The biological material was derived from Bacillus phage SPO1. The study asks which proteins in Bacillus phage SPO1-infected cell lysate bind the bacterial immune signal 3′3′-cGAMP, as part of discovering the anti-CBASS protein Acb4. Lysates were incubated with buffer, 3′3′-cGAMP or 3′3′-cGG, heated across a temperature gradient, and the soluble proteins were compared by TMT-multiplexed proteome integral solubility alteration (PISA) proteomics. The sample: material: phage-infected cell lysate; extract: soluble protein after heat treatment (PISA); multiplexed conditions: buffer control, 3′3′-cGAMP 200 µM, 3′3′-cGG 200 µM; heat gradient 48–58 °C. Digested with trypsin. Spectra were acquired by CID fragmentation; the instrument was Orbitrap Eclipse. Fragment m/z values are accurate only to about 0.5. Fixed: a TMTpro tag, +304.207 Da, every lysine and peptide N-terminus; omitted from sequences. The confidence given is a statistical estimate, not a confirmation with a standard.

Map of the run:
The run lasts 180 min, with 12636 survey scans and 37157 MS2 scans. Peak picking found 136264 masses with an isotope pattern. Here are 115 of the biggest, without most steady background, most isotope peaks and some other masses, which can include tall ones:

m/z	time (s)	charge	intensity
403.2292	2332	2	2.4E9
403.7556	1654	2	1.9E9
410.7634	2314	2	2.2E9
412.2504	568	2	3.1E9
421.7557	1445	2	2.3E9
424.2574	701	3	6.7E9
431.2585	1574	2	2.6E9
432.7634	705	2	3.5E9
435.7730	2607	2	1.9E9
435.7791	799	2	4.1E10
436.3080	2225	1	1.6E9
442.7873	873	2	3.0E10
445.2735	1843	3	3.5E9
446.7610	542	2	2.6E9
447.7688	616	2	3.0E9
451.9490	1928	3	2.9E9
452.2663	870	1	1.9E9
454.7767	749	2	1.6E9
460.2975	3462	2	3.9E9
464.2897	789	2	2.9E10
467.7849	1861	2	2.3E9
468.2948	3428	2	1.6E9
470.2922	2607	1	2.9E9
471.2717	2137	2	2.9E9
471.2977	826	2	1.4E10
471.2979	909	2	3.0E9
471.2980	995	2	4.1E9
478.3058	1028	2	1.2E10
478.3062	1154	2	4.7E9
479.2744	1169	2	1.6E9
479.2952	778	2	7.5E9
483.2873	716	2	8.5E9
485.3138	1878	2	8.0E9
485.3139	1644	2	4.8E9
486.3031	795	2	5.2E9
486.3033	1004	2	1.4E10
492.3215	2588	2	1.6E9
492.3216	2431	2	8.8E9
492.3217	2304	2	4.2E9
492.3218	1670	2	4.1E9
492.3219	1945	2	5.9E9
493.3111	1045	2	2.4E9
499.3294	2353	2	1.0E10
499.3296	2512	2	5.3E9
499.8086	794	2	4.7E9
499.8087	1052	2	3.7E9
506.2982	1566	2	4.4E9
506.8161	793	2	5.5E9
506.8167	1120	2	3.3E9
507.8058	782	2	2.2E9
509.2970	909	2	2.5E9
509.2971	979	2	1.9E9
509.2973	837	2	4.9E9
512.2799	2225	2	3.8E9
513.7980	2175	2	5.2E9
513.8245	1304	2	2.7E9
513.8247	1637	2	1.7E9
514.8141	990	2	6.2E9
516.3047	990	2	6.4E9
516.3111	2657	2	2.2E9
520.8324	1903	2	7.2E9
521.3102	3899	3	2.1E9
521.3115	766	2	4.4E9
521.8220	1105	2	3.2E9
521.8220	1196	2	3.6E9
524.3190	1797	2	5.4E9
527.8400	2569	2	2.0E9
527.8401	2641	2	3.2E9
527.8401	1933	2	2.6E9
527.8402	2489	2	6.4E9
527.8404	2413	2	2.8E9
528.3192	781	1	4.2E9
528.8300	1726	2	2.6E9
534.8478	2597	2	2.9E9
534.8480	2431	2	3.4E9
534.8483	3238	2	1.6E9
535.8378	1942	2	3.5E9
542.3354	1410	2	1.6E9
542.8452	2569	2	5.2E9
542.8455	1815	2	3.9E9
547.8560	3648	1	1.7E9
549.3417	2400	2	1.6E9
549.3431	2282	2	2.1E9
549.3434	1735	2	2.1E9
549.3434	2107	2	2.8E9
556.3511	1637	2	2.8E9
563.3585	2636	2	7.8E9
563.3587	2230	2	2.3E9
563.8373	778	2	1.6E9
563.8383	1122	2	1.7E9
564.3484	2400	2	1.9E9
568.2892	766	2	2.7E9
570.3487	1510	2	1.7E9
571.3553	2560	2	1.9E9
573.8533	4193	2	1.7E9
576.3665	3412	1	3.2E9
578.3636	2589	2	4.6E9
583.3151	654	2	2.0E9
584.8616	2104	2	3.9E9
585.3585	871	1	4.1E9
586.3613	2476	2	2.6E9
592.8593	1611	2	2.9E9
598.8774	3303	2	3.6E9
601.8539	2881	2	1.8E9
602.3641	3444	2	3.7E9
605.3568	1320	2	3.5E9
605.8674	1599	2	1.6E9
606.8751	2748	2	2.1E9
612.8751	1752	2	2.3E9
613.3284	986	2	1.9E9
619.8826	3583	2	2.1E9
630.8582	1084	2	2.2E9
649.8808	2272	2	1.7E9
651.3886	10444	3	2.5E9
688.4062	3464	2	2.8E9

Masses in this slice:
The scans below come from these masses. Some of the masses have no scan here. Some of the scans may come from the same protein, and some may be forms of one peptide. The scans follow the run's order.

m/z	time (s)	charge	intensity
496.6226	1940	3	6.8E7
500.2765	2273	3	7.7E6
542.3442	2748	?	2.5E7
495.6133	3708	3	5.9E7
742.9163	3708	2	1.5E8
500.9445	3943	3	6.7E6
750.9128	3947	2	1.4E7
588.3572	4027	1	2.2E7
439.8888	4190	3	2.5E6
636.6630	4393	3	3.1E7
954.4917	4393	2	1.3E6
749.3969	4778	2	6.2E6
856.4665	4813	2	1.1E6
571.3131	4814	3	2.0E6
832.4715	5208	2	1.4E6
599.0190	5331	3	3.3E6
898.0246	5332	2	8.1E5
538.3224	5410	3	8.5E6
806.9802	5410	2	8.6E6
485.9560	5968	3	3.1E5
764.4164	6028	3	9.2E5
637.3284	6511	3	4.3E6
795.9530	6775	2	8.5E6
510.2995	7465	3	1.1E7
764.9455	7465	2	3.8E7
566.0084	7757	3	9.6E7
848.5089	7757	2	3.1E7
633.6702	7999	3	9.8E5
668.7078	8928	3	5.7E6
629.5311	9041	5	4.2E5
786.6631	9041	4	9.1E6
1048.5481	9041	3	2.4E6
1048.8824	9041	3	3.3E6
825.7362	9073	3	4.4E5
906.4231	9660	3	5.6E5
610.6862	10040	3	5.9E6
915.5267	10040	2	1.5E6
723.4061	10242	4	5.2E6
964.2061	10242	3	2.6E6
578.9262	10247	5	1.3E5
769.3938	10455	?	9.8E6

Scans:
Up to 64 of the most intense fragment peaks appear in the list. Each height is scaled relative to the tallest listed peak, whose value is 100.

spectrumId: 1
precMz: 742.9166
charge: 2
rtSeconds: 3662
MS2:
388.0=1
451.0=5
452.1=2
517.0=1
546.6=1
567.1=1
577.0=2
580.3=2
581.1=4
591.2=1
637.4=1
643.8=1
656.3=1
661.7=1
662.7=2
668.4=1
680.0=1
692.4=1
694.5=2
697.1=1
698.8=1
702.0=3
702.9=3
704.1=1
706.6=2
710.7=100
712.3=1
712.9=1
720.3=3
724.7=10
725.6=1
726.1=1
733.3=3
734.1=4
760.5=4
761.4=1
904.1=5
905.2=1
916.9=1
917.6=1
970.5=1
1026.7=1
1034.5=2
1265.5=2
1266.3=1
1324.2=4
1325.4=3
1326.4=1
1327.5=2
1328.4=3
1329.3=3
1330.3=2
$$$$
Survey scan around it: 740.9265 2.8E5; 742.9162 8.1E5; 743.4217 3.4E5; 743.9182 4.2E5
Identified fragments:
mz,ion
451.0,y1
581.1,b2
Leading candidate: M[+15.9949]EPNIEK (90%)

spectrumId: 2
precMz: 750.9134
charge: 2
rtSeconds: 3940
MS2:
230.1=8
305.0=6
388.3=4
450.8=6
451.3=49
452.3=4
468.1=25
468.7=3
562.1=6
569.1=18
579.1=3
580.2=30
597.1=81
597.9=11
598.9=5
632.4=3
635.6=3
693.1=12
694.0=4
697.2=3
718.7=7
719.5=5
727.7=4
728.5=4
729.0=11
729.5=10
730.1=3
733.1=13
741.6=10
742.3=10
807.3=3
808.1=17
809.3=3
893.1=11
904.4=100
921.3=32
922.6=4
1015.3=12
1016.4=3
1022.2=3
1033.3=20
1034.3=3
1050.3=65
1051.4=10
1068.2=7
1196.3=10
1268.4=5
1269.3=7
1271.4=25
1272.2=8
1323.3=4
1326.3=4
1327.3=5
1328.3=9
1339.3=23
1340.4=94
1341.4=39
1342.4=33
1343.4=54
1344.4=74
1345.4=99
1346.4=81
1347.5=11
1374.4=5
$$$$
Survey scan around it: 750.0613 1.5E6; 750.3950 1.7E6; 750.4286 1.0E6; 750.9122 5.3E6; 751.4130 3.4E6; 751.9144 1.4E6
Identified fragments:
mz,ion
451.3,y1
580.2,y2
693.1,y3
807.3,y4
904.4,y5
468.1,b1
597.1,b2
808.1,b4
921.3,b5
1050.3,b6
1015.3,y6-H2O
579.1,b2-H2O
569.1,a2
1022.2,a6
1033.3,b6-NH3 or y6
741.6,precursor-H2O²⁺
452.3,y1 M+1
597.9,b2 M+1
694.0,y3 M+1
809.3,b4 M+1
1051.4,b6 M+1
Leading candidate: M[+31.9898]EPNIEK (90%)

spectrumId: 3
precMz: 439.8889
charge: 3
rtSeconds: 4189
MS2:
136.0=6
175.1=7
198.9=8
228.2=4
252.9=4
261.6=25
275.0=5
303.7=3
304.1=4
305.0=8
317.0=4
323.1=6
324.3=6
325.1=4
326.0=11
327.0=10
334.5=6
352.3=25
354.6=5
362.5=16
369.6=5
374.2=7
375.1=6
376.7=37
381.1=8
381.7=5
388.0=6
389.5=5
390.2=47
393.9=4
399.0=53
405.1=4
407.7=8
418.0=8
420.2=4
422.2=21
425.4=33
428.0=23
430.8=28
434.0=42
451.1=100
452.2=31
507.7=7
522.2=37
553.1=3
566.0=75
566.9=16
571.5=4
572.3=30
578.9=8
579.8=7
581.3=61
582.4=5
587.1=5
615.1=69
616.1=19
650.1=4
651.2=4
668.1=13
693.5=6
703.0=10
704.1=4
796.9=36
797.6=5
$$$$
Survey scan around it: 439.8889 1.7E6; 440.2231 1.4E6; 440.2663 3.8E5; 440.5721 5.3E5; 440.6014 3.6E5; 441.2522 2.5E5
Identified fragments:
mz,ion
451.1,y3
566.0,y4
703.0,y5
352.3,y5²⁺
615.1,b2
376.7,b3²⁺
507.7,b5²⁺
572.3,b6²⁺
587.1,a2
452.2,y3 M+1
566.9,y4 M+1
616.1,b2 M+1
704.1,y5 M+1
Leading candidate: FYHDFER (99%)

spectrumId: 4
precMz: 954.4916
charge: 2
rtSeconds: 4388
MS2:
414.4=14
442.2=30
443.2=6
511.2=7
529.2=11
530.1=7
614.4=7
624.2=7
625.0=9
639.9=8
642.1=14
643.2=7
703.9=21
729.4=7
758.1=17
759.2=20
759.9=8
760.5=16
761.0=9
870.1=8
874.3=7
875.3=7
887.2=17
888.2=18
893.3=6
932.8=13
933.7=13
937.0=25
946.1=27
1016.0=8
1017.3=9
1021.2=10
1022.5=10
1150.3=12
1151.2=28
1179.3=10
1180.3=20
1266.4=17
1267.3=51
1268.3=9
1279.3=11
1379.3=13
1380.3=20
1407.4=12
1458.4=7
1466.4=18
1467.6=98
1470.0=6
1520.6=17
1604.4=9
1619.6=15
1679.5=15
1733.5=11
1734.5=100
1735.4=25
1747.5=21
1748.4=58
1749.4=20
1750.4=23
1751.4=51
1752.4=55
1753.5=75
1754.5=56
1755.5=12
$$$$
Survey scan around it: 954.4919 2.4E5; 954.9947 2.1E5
Identified fragments:
mz,ion
758.1,y6
887.2,y7
1179.3,y9
1266.4,y10
1379.3,y11
1466.4,y12
442.2,b1
529.2,b2
642.1,b3
729.4,b4
1021.2,b6
1150.3,b7
639.9,b8²⁺
1733.5,b12
870.1,y7-NH3
624.2,b3-H2O
874.3,b5-H2O
875.3,b5-NH3
614.4,a3
946.1,precursor-NH3²⁺
443.2,b1 M+1
643.2,b3 M+1
Leading candidate: HSLSYEEQQLVDR (99%)

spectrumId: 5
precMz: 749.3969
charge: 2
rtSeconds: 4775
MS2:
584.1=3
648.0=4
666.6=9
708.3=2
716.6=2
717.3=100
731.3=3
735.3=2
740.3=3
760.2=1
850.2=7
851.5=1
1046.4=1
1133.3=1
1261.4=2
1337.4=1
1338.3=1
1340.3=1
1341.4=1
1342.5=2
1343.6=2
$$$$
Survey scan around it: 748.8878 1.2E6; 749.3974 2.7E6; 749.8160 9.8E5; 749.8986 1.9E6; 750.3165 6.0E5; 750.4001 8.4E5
Identified fragments:
mz,ion
648.0,y5
850.2,b5
717.3,b4-H2O
740.3,precursor-H2O²⁺
Leading candidate: STLEDM[+15.9949]INVR (60%)

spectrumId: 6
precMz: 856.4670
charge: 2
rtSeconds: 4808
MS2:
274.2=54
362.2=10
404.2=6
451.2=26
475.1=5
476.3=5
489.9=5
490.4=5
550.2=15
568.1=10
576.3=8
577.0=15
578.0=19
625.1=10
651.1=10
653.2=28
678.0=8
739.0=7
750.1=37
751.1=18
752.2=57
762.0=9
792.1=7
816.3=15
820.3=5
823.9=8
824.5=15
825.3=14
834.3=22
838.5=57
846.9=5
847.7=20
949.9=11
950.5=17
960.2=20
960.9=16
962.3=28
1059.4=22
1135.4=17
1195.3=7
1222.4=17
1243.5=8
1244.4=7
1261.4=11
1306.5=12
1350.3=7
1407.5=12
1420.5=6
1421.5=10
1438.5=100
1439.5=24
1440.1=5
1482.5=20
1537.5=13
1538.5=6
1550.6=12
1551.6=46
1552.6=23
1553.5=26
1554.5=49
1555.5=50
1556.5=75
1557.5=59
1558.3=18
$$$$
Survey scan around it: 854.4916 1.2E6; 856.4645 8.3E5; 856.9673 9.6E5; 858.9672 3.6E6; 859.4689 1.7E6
Identified fragments:
mz,ion
274.2,y2
577.0,y5
762.0,y7
960.2,y9
1059.4,y10
1350.3,y12
362.2,b1
653.2,b3
752.2,b4
950.5,b6
1135.4,b8
1438.5,b11
1537.5,b12
834.3,b5-NH3
1306.5,b10-NH3
1420.5,b11-H2O
1421.5,b11-NH3
625.1,a3
1222.4,y11 or b9
1439.5,b11 M+1
1538.5,b12 M+1
Leading candidate: GQYVVVNASTDVR (99%)

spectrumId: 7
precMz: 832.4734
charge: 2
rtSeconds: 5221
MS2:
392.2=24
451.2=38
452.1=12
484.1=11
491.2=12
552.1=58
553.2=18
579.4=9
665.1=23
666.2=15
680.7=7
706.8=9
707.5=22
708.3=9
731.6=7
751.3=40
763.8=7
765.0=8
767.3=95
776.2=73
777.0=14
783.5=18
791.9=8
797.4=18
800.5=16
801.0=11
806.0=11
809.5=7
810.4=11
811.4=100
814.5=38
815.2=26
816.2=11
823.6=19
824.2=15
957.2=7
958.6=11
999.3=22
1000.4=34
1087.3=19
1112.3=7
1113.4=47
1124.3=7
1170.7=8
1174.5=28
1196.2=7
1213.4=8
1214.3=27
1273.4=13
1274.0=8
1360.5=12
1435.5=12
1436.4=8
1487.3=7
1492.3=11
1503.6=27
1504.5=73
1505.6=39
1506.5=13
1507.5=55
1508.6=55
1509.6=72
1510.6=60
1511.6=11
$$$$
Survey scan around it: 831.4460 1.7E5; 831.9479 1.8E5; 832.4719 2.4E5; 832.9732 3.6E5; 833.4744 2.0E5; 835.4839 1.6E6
Identified fragments:
mz,ion
451.2,y1
552.1,y2
665.1,y3
392.2,b1
491.2,b2
999.3,b6
1112.3,b7
1213.4,b8
810.4,y4-H2O
823.6,precursor-H2O²⁺
824.2,precursor-NH3²⁺
452.1,y1 M+1
553.2,y2 M+1
Leading candidate: SVSEEYITK (99%)
From: Gp13.2 (13.2, B6V2Q2)

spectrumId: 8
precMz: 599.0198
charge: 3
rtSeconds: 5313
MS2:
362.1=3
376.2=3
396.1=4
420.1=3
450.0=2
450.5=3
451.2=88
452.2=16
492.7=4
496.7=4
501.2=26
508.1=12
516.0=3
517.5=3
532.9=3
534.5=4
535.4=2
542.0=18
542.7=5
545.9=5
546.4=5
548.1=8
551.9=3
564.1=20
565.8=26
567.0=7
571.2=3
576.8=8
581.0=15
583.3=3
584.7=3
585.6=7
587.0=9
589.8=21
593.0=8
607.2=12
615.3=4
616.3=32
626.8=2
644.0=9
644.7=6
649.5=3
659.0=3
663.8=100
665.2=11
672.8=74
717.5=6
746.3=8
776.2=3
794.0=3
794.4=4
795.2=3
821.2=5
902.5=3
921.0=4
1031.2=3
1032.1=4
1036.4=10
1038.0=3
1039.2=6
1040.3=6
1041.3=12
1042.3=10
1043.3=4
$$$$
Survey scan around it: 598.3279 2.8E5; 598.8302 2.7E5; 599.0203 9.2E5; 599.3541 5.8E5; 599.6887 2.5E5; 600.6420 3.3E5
Identified fragments:
mz,ion
451.2,y1
564.1,y2
665.2,y3
794.4,y4
548.1,b3
501.2,b7²⁺
565.8,b8²⁺
616.3,b9²⁺
672.8,b10²⁺
607.2,b9-H2O²⁺
663.8,b10-H2O²⁺
593.0,precursor-H2O³⁺
452.2,y1 M+1
Leading candidate: AATPEQVETIK (99%)

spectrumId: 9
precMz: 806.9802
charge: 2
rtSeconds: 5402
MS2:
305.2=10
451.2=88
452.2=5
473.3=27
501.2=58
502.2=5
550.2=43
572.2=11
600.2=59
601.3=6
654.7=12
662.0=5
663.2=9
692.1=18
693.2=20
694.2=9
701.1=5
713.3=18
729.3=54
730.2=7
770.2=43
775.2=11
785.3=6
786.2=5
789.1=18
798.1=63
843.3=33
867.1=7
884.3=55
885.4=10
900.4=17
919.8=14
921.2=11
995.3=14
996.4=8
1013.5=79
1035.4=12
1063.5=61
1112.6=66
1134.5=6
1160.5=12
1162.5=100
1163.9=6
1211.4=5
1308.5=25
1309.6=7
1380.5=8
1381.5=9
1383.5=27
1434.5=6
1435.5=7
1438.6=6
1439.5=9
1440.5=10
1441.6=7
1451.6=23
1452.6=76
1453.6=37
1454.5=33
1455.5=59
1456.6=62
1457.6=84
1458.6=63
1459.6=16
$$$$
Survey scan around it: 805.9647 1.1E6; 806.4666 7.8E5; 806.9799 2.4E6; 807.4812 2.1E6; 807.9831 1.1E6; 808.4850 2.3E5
Identified fragments:
mz,ion
451.2,y1
550.2,y2
713.3,y3
770.2,y4
884.3,y5
1013.5,y6
1112.6,y7
1211.4,y8
501.2,b2
600.2,b3
729.3,b4
843.3,b5
900.4,b6
1063.5,b7
1162.5,b8
995.3,y6-H2O
473.3,a2
572.2,a3
1035.4,a7
1134.5,a8
798.1,precursor-H2O²⁺
452.2,y1 M+1
502.2,b2 M+1
601.3,b3 M+1
730.2,b4 M+1
885.4,y5 M+1
Leading candidate: PVVENGYVK (99%)

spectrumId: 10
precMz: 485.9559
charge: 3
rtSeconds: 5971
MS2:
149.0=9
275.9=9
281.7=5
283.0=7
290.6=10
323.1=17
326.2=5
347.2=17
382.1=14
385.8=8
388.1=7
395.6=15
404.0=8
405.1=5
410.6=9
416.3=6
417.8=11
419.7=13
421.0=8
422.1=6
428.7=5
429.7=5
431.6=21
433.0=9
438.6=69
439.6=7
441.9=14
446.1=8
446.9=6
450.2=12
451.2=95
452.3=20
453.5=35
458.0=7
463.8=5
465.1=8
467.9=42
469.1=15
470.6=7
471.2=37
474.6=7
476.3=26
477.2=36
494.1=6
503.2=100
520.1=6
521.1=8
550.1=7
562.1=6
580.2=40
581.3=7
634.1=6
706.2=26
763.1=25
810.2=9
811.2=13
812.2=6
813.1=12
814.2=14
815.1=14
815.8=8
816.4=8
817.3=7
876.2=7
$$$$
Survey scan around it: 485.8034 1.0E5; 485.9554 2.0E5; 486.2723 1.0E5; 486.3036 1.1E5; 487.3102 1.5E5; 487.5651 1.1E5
Identified fragments:
mz,ion
451.2,y1
580.2,y2
290.6,y2²⁺
347.2,y3²⁺
476.3,y5²⁺
763.1,b4
382.1,b4²⁺
438.6,b5²⁺
503.2,b6²⁺
562.1,y2-H2O
477.2,a2
452.3,y1 M+1
581.3,y2 M+1
Leading candidate: SLEELEK (60%)

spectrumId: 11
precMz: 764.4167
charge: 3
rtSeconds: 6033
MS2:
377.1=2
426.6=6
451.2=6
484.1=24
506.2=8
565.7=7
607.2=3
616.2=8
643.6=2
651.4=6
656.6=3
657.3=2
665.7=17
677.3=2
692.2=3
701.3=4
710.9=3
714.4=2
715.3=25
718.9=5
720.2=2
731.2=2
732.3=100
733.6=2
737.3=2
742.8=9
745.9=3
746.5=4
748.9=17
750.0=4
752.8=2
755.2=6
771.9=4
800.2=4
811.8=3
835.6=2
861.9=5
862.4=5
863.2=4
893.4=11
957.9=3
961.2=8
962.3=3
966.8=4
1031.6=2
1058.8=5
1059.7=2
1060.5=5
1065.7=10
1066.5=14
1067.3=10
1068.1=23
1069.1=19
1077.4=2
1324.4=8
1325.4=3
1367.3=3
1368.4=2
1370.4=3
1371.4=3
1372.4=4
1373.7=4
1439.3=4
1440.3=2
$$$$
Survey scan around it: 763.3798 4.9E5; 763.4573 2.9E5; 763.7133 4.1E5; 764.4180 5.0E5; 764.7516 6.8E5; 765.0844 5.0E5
Identified fragments:
mz,ion
506.2,y4
692.2,y6
748.9,y7
961.2,y9
1060.5,y10
1324.4,y12
737.3,b1
426.6,b2²⁺
484.1,b3²⁺
565.7,b4²⁺
616.2,b5²⁺
665.7,b6²⁺
715.3,b7²⁺
771.9,b8²⁺
800.2,b9²⁺
893.4,b11²⁺
957.9,b12²⁺
1058.8,b14²⁺
732.3,y7-NH3
750.0,y7 M+1
962.3,y9 M+1
1325.4,y12 M+1
Leading candidate: KDDYTVVLGADETTR (99%)
From: Gp13.2 (13.2, B6V2Q2)

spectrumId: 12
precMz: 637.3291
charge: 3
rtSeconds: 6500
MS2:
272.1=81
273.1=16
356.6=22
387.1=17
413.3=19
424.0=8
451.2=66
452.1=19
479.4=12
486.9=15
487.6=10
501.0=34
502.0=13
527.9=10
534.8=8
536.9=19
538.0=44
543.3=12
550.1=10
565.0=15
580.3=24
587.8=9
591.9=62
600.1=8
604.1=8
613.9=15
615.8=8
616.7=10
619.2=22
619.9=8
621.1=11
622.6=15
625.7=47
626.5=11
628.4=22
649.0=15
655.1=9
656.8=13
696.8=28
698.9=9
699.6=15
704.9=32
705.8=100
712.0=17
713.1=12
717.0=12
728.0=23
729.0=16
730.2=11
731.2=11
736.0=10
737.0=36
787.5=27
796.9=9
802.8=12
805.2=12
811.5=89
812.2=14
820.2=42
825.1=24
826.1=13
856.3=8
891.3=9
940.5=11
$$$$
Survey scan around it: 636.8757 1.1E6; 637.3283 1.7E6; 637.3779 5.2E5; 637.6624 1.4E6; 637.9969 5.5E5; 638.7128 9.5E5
Identified fragments:
mz,ion
272.1,y2
387.1,y3
501.0,y4
728.0,y6
856.3,y7
543.3,y9²⁺
600.1,y10²⁺
565.0,b2
940.5,b5
527.9,b6²⁺
591.9,b7²⁺
649.0,b8²⁺
705.8,b9²⁺
820.2,b11²⁺
424.0,a1
502.0,y4 M+1
Leading candidate: M[+15.9949]LFIDNQNINDPR (99%)

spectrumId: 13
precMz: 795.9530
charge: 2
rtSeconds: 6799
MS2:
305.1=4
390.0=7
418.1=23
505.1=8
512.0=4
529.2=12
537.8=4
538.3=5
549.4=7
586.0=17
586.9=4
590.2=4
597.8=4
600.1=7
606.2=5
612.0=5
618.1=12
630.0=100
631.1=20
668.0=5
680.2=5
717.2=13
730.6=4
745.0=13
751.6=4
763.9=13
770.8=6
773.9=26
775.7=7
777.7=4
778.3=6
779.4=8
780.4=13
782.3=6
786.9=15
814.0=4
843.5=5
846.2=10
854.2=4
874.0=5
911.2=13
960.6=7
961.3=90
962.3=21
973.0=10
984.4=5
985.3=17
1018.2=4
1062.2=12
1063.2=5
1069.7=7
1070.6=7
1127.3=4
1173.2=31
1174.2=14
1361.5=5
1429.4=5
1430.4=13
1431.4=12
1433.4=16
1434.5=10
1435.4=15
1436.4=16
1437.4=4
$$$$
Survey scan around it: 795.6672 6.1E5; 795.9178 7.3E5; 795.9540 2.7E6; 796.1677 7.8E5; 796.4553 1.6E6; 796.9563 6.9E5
Identified fragments:
mz,ion
529.2,y5
630.0,y6
745.0,y7
874.0,y8
1173.2,y11
418.1,b1
505.1,b2
618.1,b3
717.2,b4
846.2,b5
961.3,b6
512.0,y5-NH3
600.1,b3-H2O
390.0,a1
590.2,a3
786.9,precursor-H2O²⁺
631.1,y6 M+1
962.3,b6 M+1
1174.2,y11 M+1
Leading candidate: ISIVEDTPGVTR (99%)

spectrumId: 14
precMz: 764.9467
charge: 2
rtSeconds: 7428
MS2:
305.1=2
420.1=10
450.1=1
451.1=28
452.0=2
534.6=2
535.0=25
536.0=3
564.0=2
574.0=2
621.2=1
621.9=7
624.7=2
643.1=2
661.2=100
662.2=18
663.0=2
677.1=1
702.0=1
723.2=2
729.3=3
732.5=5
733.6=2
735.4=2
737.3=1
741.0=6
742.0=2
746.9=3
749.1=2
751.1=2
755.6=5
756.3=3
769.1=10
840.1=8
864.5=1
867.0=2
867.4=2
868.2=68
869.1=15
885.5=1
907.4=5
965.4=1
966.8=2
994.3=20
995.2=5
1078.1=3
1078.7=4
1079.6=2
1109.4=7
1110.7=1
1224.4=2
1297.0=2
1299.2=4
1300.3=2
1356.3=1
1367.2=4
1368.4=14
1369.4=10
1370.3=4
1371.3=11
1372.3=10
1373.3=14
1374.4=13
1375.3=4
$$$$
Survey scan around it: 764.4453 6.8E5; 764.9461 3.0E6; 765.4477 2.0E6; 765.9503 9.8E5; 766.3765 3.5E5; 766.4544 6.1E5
Identified fragments:
mz,ion
451.1,y1
564.0,y2
661.2,y3
907.4,y5
994.3,y6
1109.4,y7
420.1,b1
535.0,b2
621.9,b3
769.1,b4
868.2,b5
751.1,b4-H2O
741.0,a4
840.1,a5
452.0,y1 M+1
536.0,b2 M+1
662.2,y3 M+1
869.1,b5 M+1
995.2,y6 M+1
Leading candidate: DDSFVPLK (99%)

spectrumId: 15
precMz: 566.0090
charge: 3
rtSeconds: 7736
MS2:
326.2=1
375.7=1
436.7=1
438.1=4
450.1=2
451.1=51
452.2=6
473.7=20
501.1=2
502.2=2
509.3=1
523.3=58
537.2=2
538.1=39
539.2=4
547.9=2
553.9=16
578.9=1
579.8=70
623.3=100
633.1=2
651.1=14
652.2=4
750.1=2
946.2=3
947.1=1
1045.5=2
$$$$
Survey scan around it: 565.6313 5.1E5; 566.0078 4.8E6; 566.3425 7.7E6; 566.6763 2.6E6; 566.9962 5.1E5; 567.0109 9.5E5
Identified fragments:
mz,ion
451.1,y1
538.1,y2
651.1,y3
633.1,b3
438.1,b5²⁺
946.2,b6
473.7,b6²⁺
523.3,b7²⁺
579.8,b8²⁺
623.3,b9²⁺
452.2,y1 M+1
539.2,y2 M+1
652.2,y3 M+1
947.1,b6 M+1
Leading candidate: QAELEAVISK (99%)

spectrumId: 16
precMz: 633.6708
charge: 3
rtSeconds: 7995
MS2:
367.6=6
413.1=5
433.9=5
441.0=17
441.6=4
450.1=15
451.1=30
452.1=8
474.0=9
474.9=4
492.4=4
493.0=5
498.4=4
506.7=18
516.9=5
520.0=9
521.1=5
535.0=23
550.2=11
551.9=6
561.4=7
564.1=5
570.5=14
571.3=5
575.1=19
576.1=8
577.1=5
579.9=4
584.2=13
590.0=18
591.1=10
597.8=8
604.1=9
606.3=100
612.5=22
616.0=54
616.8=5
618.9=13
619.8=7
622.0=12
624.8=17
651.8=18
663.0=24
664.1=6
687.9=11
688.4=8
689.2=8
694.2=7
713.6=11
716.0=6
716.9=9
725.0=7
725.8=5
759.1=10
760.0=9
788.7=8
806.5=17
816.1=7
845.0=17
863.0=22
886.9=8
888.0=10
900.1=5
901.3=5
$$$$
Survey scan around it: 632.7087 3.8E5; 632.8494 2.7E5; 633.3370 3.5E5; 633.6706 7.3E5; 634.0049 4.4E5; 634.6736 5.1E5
Identified fragments:
mz,ion
474.0,y4
575.1,y5
759.1,y7
624.8,y11²⁺
570.5,b7²⁺
606.3,b8²⁺
663.0,b9²⁺
806.5,b12²⁺
863.0,b13²⁺
576.1,y5 M+1
Leading candidate: AQM[+15.9949]TM[+15.9949]IQAITDALR (90%)

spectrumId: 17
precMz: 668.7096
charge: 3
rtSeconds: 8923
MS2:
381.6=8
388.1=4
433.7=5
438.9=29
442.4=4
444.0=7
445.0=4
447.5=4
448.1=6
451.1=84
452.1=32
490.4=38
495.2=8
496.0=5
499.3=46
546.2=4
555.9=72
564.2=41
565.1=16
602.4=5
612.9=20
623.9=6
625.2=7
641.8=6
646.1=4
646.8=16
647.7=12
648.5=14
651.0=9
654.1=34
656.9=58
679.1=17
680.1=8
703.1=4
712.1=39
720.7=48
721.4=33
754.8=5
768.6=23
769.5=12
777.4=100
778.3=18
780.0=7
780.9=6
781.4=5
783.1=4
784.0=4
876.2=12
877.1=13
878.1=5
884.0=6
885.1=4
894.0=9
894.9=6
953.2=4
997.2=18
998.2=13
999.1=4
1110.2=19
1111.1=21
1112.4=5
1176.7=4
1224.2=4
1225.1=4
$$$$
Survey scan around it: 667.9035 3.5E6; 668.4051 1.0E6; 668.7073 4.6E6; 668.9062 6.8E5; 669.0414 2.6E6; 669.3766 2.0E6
Identified fragments:
mz,ion
451.1,y1
564.2,y2
679.1,y3
447.5,y5²⁺
654.1,b3
783.1,b4
997.2,b6
499.3,b6²⁺
1110.2,b7
555.9,b7²⁺
612.9,b8²⁺
720.7,b10²⁺
777.4,b11²⁺
546.2,y2-H2O
876.2,y5-H2O
452.1,y1 M+1
565.1,y2 M+1
680.1,y3 M+1
998.2,b6 M+1
Leading candidate: EGYETLLNTDLK (99%)

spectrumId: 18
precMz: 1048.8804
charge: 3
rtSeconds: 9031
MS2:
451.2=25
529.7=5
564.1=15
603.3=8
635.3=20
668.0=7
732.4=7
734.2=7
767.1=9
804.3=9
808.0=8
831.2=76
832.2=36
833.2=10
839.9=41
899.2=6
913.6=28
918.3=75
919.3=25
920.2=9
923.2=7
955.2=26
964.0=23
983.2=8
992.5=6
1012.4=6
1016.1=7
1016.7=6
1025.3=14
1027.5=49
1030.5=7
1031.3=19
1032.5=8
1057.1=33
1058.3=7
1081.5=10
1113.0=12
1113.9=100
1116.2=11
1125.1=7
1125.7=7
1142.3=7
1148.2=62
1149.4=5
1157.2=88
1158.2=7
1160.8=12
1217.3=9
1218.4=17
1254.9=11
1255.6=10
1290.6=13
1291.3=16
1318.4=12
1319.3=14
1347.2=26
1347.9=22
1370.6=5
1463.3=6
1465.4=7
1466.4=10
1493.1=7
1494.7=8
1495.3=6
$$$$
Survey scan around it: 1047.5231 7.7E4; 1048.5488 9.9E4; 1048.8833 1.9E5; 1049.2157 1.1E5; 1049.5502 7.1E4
Identified fragments:
mz,ion
451.2,y1
564.1,y2
635.3,y3
734.2,y4
831.2,y5
918.3,y6
1031.3,y7
1217.3,y9
1318.4,y10
1465.4,y11
1370.6,y23²⁺
529.7,b7²⁺
603.3,b8²⁺
1463.3,b10
732.4,b10²⁺
804.3,b12²⁺
839.9,b13²⁺
913.6,b14²⁺
964.0,b15²⁺
992.5,b16²⁺
1057.1,b17²⁺
1113.9,b18²⁺
1157.2,b19²⁺
1254.9,b21²⁺
1290.6,b22²⁺
1347.2,b23²⁺
983.2,b16-H2O²⁺
955.2,b15-NH3²⁺ or b15-H2O²⁺
1148.2,b19-H2O²⁺ or b19-NH3²⁺
832.2,y5 M+1
919.3,y6 M+1
Leading candidate: VGAQNM[+15.9949]HFEESGAFTGEISPVALK isolated at M+1 (99%)

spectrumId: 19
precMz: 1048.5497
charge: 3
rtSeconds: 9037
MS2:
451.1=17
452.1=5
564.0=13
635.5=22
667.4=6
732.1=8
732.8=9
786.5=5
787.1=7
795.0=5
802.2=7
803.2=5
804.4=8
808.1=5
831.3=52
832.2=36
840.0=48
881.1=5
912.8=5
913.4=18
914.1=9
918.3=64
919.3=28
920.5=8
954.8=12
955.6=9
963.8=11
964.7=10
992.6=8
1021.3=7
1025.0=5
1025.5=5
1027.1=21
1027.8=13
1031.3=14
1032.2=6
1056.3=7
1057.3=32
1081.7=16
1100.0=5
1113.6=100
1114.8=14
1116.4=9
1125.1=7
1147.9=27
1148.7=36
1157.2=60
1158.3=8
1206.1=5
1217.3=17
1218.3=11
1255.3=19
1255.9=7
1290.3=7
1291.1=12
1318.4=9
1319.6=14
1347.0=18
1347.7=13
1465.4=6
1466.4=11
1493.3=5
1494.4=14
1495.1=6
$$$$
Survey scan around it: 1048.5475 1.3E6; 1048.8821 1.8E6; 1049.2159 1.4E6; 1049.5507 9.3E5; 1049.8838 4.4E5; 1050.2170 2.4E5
Identified fragments:
mz,ion
451.1,y1
564.0,y2
831.3,y5
918.3,y6
1031.3,y7
1217.3,y9
1318.4,y10
914.1,y23³⁺
732.1,b10²⁺
804.4,b12²⁺
840.0,b13²⁺
913.4,b14²⁺
963.8,b15²⁺
992.6,b16²⁺
1057.3,b17²⁺
1113.6,b18²⁺
1157.2,b19²⁺
1255.3,b21²⁺
1290.3,b22²⁺
1347.0,b23²⁺
954.8,b15-H2O²⁺
1147.9,b19-H2O²⁺
452.1,y1 M+1
919.3,y6 M+1
1032.2,y7 M+1
1218.3,y9 M+1
Leading candidate: VGAQNM[+15.9949]HFEESGAFTGEISPVALK (99%)

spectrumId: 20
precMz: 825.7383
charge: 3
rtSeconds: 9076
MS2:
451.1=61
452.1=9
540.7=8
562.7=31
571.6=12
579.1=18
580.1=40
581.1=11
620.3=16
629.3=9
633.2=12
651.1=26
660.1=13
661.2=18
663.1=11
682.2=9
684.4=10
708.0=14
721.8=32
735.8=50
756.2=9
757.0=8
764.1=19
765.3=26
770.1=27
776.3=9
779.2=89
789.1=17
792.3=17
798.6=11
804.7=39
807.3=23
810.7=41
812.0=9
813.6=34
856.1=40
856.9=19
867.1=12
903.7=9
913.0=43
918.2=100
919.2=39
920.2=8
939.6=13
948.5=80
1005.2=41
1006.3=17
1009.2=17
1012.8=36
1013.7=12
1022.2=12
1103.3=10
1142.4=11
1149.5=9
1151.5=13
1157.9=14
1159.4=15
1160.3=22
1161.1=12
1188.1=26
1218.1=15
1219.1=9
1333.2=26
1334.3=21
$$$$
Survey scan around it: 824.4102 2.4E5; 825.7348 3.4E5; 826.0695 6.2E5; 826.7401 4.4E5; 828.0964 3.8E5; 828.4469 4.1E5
Identified fragments:
mz,ion
579.1,y5
708.0,y6
918.2,y8
1005.2,y9
1142.4,y10
571.6,y10²⁺
629.3,y11²⁺
682.2,b3
1103.3,b6
1218.1,b7
1333.2,b8
735.8,b9²⁺
779.2,b10²⁺
948.5,b13²⁺
1022.2,b14²⁺
770.1,b10-H2O²⁺
919.2,y8 M+1
1006.3,y9 M+1
1219.1,b7 M+1
1334.3,b8 M+1
Leading candidate: TLYEYEDDHSPIEFVTGR (98%)

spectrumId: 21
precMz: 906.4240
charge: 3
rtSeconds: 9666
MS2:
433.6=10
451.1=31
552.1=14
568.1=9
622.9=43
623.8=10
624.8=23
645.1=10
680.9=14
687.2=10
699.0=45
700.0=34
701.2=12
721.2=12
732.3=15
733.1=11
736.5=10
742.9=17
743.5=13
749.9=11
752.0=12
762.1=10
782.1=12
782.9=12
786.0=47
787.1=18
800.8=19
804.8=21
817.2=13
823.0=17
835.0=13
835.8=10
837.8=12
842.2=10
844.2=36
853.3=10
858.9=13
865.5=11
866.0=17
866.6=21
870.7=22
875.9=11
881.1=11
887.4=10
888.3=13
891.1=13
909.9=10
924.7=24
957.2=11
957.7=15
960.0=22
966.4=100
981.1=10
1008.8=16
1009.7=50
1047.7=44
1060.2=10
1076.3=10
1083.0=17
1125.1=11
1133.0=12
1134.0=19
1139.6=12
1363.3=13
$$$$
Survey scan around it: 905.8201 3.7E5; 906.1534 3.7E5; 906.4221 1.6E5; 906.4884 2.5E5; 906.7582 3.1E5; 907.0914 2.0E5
Identified fragments:
mz,ion
451.1,y3
622.9,y5
786.0,y6
853.3,b13²⁺
909.9,b14²⁺
966.4,b15²⁺
1047.7,b16²⁺
1076.3,b17²⁺
800.8,b12-H2O²⁺
844.2,b13-H2O²⁺
623.8,y5 M+1
787.1,y6 M+1
Leading candidate: ELM[+15.9949]GSSYNSTLDSILYGDM[+15.9949]ER (60%)
From: Gp13.2 (13.2, B6V2Q2), if the peptide is right

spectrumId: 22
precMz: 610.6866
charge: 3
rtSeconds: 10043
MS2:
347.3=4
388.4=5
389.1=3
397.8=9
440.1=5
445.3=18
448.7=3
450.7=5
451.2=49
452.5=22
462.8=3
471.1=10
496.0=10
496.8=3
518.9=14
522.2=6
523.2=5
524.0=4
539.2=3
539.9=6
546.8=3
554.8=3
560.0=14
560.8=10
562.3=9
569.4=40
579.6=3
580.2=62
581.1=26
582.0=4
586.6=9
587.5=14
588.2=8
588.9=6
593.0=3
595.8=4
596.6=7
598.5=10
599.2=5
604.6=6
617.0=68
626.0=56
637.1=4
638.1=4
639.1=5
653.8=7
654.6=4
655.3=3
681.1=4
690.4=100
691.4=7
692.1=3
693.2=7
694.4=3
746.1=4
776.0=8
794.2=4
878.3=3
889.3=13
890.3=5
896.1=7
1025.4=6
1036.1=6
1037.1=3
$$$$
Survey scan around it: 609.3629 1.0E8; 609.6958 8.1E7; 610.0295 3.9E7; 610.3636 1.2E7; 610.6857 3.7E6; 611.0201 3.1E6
Identified fragments:
mz,ion
451.2,y1
580.2,y2
693.2,y3
397.8,y4²⁺
471.1,y5²⁺
889.3,b5
445.3,b5²⁺
569.4,b7²⁺
626.0,b8²⁺
690.4,b9²⁺
617.0,b8-H2O²⁺
518.9,b6²⁺ or y6-H2O²⁺
581.1,y2 M+1
890.3,b5 M+1
Leading candidate: IDENIFTLEK (99%)

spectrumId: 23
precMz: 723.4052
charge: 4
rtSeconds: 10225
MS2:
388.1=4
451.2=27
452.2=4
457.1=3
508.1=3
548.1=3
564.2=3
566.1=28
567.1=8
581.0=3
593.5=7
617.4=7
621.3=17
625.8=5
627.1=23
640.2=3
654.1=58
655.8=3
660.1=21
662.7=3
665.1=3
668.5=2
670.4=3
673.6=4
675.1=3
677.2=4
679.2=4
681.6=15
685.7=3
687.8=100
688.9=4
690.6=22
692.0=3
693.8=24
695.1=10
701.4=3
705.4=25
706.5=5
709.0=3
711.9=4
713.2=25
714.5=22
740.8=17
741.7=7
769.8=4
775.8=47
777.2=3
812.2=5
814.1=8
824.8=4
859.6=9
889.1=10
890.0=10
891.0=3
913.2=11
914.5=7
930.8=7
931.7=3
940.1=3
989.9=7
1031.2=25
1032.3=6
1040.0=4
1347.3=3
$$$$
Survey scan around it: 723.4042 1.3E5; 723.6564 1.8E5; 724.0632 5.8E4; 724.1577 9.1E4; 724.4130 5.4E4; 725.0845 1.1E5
Identified fragments:
mz,ion
451.2,y1
566.1,y2
713.2,y3
913.2,y5
457.1,y5²⁺
625.8,b9²⁺
690.6,b10²⁺
740.8,b11²⁺
824.8,b13²⁺
889.1,b14²⁺
1040.0,b17²⁺
695.1,y3-H2O
681.6,b10-H2O²⁺ or b10-NH3²⁺
452.2,y1 M+1
567.1,y2 M+1
Leading candidate: VVTHPAEVLETPAETVTVFDK (99%)

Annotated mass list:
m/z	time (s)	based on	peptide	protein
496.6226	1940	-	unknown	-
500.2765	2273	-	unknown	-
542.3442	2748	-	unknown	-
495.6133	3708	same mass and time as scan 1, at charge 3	M[+15.9949]EPNIEK	-
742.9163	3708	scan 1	M[+15.9949]EPNIEK	-
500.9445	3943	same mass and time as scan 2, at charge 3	M[+31.9898]EPNIEK	-
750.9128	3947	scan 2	M[+31.9898]EPNIEK	-
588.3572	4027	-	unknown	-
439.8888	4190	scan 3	FYHDFER	-
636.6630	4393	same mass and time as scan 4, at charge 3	HSLSYEEQQLVDR	-
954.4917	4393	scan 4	HSLSYEEQQLVDR	-
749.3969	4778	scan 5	STLEDM[+15.9949]INVR (uncertain)	-
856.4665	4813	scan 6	GQYVVVNASTDVR	-
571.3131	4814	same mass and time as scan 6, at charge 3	GQYVVVNASTDVR	-
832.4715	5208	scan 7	SVSEEYITK	Gp13.2 (B6V2Q2)
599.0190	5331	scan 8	AATPEQVETIK	-
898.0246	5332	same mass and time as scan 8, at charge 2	AATPEQVETIK	-
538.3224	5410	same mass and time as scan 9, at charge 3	PVVENGYVK	-
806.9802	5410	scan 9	PVVENGYVK	-
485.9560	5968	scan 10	SLEELEK (uncertain)	-
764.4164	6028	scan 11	KDDYTVVLGADETTR	Gp13.2 (B6V2Q2)
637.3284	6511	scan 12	M[+15.9949]LFIDNQNINDPR	-
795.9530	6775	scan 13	ISIVEDTPGVTR	-
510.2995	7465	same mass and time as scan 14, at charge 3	DDSFVPLK	-
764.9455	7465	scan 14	DDSFVPLK	-
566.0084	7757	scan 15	QAELEAVISK	-
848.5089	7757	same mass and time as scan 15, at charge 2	QAELEAVISK	-
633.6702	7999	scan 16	AQM[+15.9949]TM[+15.9949]IQAITDALR	-
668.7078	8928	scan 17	EGYETLLNTDLK	-
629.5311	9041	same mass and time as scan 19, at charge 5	VGAQNM[+15.9949]HFEESGAFTGEISPVALK	-
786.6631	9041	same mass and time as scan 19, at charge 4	VGAQNM[+15.9949]HFEESGAFTGEISPVALK	-
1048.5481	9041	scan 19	VGAQNM[+15.9949]HFEESGAFTGEISPVALK	-
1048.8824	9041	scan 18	VGAQNM[+15.9949]HFEESGAFTGEISPVALK isolated at M+1	-
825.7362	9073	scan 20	TLYEYEDDHSPIEFVTGR	-
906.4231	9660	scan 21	ELM[+15.9949]GSSYNSTLDSILYGDM[+15.9949]ER (uncertain)	Gp13.2 (B6V2Q2), if the peptide is right
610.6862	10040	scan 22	IDENIFTLEK	-
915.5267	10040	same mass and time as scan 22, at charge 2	IDENIFTLEK	-
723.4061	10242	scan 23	VVTHPAEVLETPAETVTVFDK	-
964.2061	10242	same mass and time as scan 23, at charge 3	VVTHPAEVLETPAETVTVFDK	-
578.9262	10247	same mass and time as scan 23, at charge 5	VVTHPAEVLETPAETVTVFDK	-
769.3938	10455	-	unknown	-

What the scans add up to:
- Scans 7 and 11: 2 peptides of Gp13.2 (13.2, B6V2Q2). These scans cover residues 8-16 and 104-118 of its 231 residues. Scan 21 may belong here too.